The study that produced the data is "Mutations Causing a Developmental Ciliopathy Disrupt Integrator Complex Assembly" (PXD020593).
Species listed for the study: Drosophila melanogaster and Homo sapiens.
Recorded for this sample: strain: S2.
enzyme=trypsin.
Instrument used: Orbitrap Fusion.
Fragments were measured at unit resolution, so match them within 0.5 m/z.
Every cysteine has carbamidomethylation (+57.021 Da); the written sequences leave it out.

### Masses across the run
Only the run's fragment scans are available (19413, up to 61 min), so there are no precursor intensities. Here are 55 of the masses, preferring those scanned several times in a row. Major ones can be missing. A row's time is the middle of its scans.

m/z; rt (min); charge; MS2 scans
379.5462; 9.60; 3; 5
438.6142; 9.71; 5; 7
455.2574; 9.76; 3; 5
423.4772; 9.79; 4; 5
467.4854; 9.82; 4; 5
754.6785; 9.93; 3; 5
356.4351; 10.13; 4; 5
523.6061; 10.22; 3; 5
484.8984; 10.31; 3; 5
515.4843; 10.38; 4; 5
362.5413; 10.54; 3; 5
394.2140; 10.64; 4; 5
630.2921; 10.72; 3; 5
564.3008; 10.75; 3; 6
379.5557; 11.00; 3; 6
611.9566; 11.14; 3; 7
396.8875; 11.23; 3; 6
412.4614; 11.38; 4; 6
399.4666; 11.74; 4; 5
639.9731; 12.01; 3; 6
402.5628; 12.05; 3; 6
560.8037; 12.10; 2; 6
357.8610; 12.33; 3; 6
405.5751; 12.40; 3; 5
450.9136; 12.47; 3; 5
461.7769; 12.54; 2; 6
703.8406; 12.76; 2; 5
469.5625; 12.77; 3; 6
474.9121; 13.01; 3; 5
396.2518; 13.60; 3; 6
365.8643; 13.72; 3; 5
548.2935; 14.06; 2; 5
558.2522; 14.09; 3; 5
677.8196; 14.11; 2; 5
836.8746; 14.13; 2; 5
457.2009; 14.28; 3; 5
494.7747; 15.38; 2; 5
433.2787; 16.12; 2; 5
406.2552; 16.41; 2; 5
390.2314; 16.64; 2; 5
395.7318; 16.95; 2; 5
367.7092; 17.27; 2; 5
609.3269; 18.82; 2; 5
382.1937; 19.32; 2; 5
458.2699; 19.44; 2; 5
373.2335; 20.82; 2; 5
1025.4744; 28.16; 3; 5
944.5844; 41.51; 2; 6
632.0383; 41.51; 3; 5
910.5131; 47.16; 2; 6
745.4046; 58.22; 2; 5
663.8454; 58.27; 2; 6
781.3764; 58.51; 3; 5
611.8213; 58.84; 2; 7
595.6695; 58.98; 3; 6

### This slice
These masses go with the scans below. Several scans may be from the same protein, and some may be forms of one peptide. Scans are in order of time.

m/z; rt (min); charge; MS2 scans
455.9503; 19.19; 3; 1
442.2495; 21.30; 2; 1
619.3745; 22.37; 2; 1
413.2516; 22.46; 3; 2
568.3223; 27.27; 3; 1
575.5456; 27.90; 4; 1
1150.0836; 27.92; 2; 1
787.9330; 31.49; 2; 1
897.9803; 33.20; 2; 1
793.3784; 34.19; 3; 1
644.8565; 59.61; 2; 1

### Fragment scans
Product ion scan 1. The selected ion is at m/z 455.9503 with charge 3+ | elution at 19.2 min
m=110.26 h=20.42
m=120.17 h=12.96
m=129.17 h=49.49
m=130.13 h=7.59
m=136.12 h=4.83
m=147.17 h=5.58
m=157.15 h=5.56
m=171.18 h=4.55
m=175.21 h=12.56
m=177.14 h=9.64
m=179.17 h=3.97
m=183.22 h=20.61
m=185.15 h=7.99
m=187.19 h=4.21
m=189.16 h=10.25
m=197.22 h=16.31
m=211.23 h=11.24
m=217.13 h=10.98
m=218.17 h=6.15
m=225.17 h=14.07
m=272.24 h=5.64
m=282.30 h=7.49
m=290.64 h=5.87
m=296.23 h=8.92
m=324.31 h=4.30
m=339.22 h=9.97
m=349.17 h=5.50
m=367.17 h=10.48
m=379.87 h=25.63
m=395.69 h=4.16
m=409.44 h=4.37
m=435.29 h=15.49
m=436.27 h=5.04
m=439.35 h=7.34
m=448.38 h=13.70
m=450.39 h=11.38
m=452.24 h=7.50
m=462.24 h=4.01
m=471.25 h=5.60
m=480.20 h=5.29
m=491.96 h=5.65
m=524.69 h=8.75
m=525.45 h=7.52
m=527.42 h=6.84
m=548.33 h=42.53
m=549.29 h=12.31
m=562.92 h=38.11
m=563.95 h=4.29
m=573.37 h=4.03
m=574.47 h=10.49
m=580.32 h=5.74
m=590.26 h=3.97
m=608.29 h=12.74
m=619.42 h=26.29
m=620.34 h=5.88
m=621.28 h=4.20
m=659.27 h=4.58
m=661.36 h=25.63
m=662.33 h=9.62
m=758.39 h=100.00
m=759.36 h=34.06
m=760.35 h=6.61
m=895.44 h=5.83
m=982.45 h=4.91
Peak identities:
758.39,y6
548.33,y4
562.92,y10^2+
759.36,y6 M+1
619.42,y11^2+
379.87,y6^2+
661.36,y5
435.29,y3
225.17,b2-NH3
448.38,y7^2+
120.17,immonium F
608.29,b6
175.21,y1
549.29,y4 M+1
367.17,b4-NH3
662.33,y5 M+1
527.42,y9^2+
895.44,y7
491.96,y8^2+
471.25,b5
436.27,y3 M+1
Putative peptide: KLAASHPLLFLR
Chance of being right: 99%
Source protein: Integrator complex subunit 1 (IntS1, Q9W1C5)

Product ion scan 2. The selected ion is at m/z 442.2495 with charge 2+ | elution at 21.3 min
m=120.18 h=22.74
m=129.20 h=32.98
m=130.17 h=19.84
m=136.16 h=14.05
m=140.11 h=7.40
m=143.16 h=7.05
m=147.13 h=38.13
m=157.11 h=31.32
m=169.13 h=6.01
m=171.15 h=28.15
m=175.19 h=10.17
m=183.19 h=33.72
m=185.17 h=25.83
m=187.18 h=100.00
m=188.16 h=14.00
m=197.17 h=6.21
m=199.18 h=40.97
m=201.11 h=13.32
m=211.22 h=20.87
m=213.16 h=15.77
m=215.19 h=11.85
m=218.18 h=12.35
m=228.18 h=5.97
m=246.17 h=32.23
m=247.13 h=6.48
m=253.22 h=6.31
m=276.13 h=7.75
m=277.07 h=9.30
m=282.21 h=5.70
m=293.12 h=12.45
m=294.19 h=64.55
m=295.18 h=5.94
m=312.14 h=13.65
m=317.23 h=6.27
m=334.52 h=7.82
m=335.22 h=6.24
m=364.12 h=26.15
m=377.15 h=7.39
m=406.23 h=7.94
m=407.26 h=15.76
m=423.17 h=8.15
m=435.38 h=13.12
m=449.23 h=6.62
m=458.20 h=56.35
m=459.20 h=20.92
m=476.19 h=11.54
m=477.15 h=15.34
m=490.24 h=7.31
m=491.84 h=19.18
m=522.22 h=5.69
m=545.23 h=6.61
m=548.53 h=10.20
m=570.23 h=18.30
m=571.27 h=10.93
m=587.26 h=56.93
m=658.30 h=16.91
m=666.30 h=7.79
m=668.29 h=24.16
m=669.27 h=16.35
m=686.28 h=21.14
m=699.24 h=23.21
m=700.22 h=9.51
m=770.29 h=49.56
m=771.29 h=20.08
Peak identities:
294.19,y2
770.29,y6
147.13,y1
129.20,y1-H2O
157.11,a2
185.17,b2
699.24,y5
120.18,immonium F
771.29,y6 M+1
570.23,y4
407.26,y3
477.15,b4
136.16,immonium Y
700.22,y5 M+1
276.13,y2-H2O
449.23,a4
Putative peptide: IAEYLFK
Chance of being right: 98%
Source protein: Integrator complex subunit 1 (IntS1, Q9W1C5) (or a close relative)

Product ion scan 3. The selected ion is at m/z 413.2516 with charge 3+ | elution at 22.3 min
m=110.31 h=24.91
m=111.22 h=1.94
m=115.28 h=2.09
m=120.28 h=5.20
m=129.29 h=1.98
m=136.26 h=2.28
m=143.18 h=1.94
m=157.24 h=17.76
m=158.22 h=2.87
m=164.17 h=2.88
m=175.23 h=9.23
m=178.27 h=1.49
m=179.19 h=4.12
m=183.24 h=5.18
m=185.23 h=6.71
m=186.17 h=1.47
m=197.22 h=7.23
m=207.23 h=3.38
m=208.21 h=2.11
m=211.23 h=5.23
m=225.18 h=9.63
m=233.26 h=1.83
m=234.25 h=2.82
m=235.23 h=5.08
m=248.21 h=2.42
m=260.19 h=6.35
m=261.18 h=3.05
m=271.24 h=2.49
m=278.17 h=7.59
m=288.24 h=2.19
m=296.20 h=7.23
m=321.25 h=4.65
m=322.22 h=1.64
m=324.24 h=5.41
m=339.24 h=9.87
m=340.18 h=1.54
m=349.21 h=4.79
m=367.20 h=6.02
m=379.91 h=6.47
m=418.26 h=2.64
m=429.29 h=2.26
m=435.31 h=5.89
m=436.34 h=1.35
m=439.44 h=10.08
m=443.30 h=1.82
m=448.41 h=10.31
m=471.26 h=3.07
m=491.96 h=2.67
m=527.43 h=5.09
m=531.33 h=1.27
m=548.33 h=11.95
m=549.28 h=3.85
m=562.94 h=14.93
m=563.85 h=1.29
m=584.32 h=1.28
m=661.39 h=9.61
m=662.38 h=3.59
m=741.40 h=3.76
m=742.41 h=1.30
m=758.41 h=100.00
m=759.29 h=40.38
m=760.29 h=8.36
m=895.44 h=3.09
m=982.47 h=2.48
Against scan 1, the neutral mass is about 128.10 Da lighter. Recurring here: that scan's y5, y6, y6^2+, y7, y7^2+, y8^2+, y9^2+ and y10^2+.
Peak identities:
758.41,y6
759.29,y6 M+1
110.31,immonium H
157.24,a2 or y1-H2O
562.94,y10^2+
548.33,y4
448.41,y7^2+
661.39,y5
175.23,y1
185.23,b2
379.91,y6^2+
435.31,y3
120.28,immonium F
527.43,y9^2+
549.28,y4 M+1
662.38,y5 M+1
895.44,y7
491.96,y8^2+
418.26,y3-NH3
271.24,y2-NH3
982.47,y8
288.24,y2
436.34,y3 M+1
Putative peptide: LAASHPLLFLR
Chance of being right: 99%
Source protein: Integrator complex subunit 1 (IntS1, Q9W1C5)

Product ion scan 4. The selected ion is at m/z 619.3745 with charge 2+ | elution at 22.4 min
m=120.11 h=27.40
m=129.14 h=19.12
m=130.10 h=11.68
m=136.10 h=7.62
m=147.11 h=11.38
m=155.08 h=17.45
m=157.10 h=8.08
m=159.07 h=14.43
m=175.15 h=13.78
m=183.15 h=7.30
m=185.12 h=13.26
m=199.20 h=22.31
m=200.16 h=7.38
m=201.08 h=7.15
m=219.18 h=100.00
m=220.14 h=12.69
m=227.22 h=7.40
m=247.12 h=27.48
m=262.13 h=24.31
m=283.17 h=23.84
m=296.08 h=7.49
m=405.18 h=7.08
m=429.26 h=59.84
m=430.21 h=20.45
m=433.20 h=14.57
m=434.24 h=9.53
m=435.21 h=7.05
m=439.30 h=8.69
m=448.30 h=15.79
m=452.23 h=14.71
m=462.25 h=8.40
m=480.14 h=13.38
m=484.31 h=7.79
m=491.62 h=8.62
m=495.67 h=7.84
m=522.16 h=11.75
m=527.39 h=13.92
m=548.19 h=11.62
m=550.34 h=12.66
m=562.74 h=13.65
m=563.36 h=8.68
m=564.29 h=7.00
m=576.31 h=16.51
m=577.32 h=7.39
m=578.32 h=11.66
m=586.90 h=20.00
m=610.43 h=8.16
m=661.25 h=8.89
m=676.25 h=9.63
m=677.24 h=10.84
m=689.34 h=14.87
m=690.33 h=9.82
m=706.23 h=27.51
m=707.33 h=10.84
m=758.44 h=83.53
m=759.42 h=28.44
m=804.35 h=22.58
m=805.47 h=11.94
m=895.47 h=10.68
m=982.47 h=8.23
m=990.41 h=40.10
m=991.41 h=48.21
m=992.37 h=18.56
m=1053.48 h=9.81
Same neutral mass as scan 3, in a different charge state and at about the same time. Recurring here: scan 3's y1, y4, y5, y6, y7, y7^2+, y8 and y9^2+.
Peak identities:
758.44,y6
759.42,y6 M+1
120.11,immonium F
448.30,y7^2+
527.39,y9^2+
175.15,y1
480.14,b5
185.12,b2
548.19,y4
895.47,y7
1053.48,y9
661.25,y5
462.25,b5-H2O
982.47,y8
610.43,precursor-H2O^2+
157.10,a2 or y1-H2O
Putative peptide: LAASHPLLFLR
Chance of being right: 99%
Source protein: Integrator complex subunit 1 (IntS1, Q9W1C5)

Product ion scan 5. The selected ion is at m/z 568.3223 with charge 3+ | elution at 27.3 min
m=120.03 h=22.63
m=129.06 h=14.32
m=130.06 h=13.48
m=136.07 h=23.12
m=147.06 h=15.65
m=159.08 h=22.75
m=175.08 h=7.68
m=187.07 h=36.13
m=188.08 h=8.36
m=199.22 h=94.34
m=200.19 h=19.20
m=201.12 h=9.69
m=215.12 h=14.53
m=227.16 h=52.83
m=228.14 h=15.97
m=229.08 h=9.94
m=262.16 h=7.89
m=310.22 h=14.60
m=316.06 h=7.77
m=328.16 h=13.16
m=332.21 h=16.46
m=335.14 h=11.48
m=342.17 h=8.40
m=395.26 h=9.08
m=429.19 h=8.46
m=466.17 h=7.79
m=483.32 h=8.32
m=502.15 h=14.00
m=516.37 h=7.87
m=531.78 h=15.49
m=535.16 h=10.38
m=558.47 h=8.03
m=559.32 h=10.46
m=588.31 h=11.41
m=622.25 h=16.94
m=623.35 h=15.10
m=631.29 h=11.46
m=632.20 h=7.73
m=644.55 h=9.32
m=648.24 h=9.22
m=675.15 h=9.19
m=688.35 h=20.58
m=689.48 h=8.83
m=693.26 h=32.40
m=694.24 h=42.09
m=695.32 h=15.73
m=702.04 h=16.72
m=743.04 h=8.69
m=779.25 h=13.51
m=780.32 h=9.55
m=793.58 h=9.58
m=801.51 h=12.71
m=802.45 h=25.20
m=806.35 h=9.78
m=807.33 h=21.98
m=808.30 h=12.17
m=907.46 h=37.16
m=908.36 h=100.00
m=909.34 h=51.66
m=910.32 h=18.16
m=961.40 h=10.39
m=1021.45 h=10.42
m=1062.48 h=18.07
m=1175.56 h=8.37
Peak identities:
187.07,b2
802.45,y15^2+
159.08,a2
688.35,y7
1062.48,y10
702.04,y13^2+
332.21,y3
147.06,y1
531.78,y10^2+
129.06,y1-H2O
801.51,y8
631.29,y6
588.31,y11^2+
961.40,y9
793.58,y15-H2O^2+
689.48,y7 M+1
1175.56,y11
316.06,y6^2+
Putative peptide: VSNNLITCLGSLVGKK
Chance of being right: 99%
Source protein: Integrator complex subunit 1 (IntS1, Q9W1C5)

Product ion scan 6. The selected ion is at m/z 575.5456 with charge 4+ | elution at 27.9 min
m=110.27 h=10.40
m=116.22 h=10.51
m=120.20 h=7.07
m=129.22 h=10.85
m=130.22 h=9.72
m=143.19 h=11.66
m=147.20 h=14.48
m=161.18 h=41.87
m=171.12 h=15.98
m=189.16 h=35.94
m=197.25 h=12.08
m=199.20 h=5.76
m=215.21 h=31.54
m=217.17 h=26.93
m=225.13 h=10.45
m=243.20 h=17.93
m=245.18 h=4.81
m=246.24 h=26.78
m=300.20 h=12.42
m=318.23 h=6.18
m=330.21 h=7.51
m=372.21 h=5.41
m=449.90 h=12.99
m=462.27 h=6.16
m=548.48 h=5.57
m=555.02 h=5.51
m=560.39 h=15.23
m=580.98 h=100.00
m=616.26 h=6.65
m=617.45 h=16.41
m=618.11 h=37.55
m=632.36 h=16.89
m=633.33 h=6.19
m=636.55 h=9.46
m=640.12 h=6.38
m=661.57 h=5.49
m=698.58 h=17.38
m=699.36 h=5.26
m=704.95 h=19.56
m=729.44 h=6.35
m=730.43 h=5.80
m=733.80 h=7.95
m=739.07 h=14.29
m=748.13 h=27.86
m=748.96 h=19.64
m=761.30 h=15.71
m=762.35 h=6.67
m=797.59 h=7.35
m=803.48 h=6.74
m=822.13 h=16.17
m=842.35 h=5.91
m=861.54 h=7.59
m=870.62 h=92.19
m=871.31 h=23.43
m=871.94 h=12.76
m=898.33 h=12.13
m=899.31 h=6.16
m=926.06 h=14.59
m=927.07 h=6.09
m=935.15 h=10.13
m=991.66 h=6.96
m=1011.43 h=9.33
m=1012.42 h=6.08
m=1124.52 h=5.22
Peak identities:
580.98,y15^3+
870.62,y15^2+
161.18,a2
189.16,b2
246.24,y2
704.95,y12^2+
632.36,y6
822.13,y14^2+
171.12,b2-H2O
560.39,b5
926.06,y16-H2O^2+
147.20,y1
449.90,y8^2+
300.20,b3-H2O
129.22,y1-H2O
110.27,immonium H
935.15,y16^2+
636.55,y11^2+
861.54,y15-H2O^2+
120.20,immonium F
991.66,y17^2+
633.33,y6 M+1
318.23,b3
462.27,y4
Putative peptide: TSELEPFSHFILHEGLSEVK
Chance of being right: 99%
Source protein: Integrator complex subunit 1 (IntS1, Q9W1C5)

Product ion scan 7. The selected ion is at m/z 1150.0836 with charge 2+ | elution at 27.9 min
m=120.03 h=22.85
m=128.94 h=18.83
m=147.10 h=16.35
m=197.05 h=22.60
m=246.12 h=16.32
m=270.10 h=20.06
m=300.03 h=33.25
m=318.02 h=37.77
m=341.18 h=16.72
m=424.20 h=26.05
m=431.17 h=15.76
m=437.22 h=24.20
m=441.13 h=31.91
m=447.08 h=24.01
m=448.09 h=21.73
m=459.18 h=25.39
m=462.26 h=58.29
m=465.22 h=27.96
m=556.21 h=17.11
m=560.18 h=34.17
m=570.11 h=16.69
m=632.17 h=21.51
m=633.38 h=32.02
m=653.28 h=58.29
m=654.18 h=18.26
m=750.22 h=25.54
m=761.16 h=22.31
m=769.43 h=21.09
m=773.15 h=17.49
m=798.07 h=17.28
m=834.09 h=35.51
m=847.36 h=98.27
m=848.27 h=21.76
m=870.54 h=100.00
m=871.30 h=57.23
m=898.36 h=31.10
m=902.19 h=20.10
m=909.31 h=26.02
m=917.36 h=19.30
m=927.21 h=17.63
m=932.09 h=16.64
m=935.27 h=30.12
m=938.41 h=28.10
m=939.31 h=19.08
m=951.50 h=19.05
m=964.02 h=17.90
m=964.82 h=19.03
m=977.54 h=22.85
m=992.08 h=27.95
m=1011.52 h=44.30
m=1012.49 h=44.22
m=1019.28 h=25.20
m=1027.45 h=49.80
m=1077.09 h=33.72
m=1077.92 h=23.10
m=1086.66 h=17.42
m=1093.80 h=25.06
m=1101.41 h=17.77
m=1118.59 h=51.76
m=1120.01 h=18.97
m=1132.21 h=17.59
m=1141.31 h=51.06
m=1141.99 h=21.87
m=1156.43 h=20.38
Same neutral mass as scan 6, at another charge and at about the same time. The peaks in common include that scan's b3, b5, y1, y2, y4, y6, y15^2+ and y16^2+.
Peak identities:
870.54,y15^2+
462.26,y4
1141.31,precursor-H2O^2+
1027.45,b18^2+
1011.52,y9
318.02,b3
560.18,b5
1077.09,b19^2+
300.03,b3-H2O
898.36,y8
935.27,y16^2+
120.03,immonium F
632.17,y6
128.94,y1-H2O
147.10,y1
246.12,y2
431.17,b4
Putative peptide: TSELEPFSHFILHEGLSEVK
Chance of being right: 99%
Source protein: Integrator complex subunit 1 (IntS1, Q9W1C5)

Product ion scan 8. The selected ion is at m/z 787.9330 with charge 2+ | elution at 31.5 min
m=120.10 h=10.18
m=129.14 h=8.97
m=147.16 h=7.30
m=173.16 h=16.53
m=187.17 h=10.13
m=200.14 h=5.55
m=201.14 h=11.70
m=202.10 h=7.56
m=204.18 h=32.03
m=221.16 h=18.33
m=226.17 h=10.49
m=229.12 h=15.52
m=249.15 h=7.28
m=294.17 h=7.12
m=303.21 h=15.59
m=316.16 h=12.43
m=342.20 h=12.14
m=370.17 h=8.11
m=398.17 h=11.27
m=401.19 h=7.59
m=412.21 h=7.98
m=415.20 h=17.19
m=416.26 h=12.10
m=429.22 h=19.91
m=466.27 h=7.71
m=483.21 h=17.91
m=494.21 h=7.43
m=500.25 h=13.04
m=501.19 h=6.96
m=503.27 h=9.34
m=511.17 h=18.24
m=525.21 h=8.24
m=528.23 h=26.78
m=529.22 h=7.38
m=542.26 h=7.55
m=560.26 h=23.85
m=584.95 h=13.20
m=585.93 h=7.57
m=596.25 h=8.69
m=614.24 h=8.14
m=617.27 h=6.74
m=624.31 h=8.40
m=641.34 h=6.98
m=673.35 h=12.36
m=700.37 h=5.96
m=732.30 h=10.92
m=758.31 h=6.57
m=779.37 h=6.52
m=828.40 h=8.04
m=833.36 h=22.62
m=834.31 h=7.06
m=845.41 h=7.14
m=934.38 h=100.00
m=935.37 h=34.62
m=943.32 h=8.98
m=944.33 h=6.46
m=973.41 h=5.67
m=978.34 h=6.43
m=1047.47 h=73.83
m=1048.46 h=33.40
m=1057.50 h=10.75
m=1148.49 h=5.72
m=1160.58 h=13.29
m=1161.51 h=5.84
Compared with scan 5, this peptide measures about 128.09 Da lighter. Recurring here: scan 5's b2 and y1. Shifted by that mass: that scan's y3 to 204.18 (y2 here), y6 to 503.27 (y5 here), y7 to 560.26 (y6 here), y8 to 673.35 (y7 here), y9 to 833.36 (y8 here).
Peak identities:
934.38,y9
1047.47,y10
935.37,y9 M+1
1048.46,y10 M+1
204.18,y2
528.23,b5
560.26,y6
833.36,y8
511.17,b5-NH3
415.20,b4
303.21,y3
1160.58,y11
500.25,a5
673.35,y7
416.26,y4
398.17,y4-H2O or b4-NH3
187.17,b2
503.27,y5
624.31,b6-NH3
542.26,y6-H2O
529.22,b5 M+1
147.16,y1
834.31,y8 M+1
641.34,b6
1161.51,y11 M+1
Putative peptide: VSNNLITCLGSLVGK
Chance of being right: 99%
Source protein: Integrator complex subunit 1 (IntS1, Q9W1C5)

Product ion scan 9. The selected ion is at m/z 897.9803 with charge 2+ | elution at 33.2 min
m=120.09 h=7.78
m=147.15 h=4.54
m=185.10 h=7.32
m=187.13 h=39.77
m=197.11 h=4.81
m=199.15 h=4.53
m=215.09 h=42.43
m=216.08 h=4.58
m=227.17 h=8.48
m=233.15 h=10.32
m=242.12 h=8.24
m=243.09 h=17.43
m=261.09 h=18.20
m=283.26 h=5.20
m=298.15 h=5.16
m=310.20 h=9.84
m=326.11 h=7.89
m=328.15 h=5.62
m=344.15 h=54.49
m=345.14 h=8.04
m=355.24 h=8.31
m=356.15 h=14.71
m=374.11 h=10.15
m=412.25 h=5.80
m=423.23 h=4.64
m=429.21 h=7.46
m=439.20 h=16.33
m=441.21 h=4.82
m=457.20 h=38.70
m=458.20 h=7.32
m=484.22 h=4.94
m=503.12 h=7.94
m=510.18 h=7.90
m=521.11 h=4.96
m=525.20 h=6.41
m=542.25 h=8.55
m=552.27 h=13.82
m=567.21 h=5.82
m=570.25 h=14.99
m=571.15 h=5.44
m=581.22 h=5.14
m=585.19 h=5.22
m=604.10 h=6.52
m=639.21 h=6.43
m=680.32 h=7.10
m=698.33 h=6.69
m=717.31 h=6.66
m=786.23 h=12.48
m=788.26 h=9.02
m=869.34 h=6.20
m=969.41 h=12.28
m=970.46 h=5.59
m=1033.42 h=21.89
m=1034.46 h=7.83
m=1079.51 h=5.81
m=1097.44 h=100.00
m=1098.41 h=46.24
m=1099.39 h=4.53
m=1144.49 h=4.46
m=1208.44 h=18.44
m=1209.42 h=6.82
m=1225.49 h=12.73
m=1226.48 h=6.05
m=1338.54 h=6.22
Peak identities:
1097.44,y9
344.15,b3
1098.41,y9 M+1
215.09,b2
187.13,a2
457.20,b4
1208.44,y10-NH3
439.20,b4-H2O
570.25,b5
552.27,b5-H2O
1225.49,y10
786.23,y6
310.20,y2
542.25,a5
510.18,y4
326.11,b3-H2O
120.09,immonium F
429.21,a4
458.20,b4 M+1
680.32,b6-H2O
1209.42,y10-NH3 M+1
698.33,b6
717.31,y12-H2O^2+
639.21,y5
1338.54,y11
1226.48,y10 M+1
1079.51,y9-H2O
571.15,b5 M+1
197.11,b2-H2O
147.15,y1
Putative peptide: TLELLQPTIFEEAYK
Chance of being right: 99%
Source protein: Integrator complex subunit 1 (IntS1, Q9W1C5)

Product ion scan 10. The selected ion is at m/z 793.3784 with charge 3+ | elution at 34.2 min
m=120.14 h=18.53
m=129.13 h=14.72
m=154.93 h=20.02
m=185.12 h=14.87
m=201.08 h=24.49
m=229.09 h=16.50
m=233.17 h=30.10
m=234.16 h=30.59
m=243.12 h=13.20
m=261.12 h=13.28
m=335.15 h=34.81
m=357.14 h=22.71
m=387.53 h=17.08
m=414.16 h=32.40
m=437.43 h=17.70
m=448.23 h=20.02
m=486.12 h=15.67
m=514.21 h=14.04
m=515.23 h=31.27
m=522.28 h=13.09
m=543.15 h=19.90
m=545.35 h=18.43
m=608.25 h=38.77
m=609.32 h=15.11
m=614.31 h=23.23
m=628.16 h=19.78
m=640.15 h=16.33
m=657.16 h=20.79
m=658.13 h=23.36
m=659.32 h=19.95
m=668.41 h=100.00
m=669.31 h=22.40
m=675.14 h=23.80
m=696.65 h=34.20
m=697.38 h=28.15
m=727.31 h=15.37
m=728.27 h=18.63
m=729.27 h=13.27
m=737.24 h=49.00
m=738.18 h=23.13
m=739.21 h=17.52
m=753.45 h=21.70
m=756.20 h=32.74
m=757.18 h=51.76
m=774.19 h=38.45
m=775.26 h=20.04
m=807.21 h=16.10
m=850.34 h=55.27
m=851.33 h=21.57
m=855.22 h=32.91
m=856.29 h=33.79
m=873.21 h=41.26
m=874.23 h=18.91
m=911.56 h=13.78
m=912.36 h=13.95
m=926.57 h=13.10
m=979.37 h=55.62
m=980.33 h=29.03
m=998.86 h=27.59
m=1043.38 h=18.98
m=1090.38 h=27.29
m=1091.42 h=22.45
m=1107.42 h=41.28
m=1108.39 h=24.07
Peak identities:
668.41,y11^2+
979.37,y8
850.34,y7
757.18,b7-NH3
737.24,y6
1107.42,y9
873.21,b8
608.25,y5
774.19,b7
335.15,y3
696.65,y12^2+
856.29,b8-NH3
756.20,b7-H2O or b14-H2O^2+
234.16,y2
980.33,y8 M+1
1090.38,y9-NH3
1108.39,y9 M+1
675.14,b6
658.13,b6-NH3
738.18,y6 M+1
1091.42,y9-NH3 M+1
753.45,y13^2+
851.33,y7 M+1
657.16,b6-H2O
775.26,b7 M+1
448.23,y4
543.15,b5-NH3
1043.38,b10
874.23,b8 M+1
609.32,y5 M+1
522.28,b10^2+
Putative peptide: QSNTEDVVLGPMQELECLTSK
Chance of being right: 99%
Source protein: Integrator complex subunit 1 (IntS1, Q9W1C5)

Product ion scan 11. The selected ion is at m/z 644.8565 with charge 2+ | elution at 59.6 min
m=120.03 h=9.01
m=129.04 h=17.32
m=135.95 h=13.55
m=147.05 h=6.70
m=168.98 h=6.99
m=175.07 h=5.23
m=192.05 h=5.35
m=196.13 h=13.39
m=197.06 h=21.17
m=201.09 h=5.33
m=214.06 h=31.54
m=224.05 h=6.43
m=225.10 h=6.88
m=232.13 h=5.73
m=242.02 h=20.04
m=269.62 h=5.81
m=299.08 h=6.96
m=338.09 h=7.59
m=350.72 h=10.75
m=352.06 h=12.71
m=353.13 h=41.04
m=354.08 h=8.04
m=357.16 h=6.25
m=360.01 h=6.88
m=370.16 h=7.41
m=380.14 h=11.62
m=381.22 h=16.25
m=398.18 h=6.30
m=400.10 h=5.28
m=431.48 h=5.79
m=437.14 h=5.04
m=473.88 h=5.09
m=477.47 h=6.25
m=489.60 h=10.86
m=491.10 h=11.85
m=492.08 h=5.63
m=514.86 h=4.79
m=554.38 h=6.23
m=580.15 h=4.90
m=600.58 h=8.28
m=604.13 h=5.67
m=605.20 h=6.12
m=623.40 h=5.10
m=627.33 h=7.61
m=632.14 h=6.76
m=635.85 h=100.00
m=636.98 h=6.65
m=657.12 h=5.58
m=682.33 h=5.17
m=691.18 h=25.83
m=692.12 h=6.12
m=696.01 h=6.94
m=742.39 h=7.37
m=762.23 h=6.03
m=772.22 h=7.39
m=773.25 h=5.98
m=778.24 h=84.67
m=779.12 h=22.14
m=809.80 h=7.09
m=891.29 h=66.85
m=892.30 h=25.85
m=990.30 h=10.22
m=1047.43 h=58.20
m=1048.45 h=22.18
Peak identities:
635.85,precursor-H2O^2+
778.24,y7
891.29,y8
1047.43,y10
214.06,a2
892.30,y8 M+1
691.18,y6
1048.45,y10 M+1
779.12,y7 M+1
242.02,b2
491.10,y4
380.14,b4-H2O
990.30,y9
370.16,a4
299.08,b3
225.10,b2-NH3
360.01,y3
224.05,b2-H2O
398.18,b4
692.12,y6 M+1
232.13,y2
604.13,y5
175.07,y1
580.15,b6-H2O
Putative peptide: QLGVLSSIMQGR
Chance of being right: 99%
Source protein: Integrator complex subunit 1 (IntS1, Q9W1C5)

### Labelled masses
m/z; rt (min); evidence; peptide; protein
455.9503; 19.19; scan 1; KLAASHPLLFLR; IntS1
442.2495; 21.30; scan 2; IAEYLFK; IntS1 (or a close relative)
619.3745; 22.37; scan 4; LAASHPLLFLR; IntS1
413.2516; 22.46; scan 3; LAASHPLLFLR; IntS1
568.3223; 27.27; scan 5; VSNNLITCLGSLVGKK; IntS1
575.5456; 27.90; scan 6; TSELEPFSHFILHEGLSEVK; IntS1
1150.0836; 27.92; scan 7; TSELEPFSHFILHEGLSEVK; IntS1
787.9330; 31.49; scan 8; VSNNLITCLGSLVGK; IntS1
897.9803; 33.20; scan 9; TLELLQPTIFEEAYK; IntS1
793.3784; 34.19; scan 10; QSNTEDVVLGPMQELECLTSK; IntS1
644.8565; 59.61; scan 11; QLGVLSSIMQGR; IntS1

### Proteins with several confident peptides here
- Scans 1, 2, 3, 4, 5, 6, 7, 8, 9, 10 and 11: 9 peptides of Integrator complex subunit 1 (IntS1, Q9W1C5). These scans cover residues 1504-1510, 1556-1575, 1660-1675, 1690-1713, 1736-1750 and 1916-1936 of its 2053 residues. 1 of the peptides could also come from a close relative.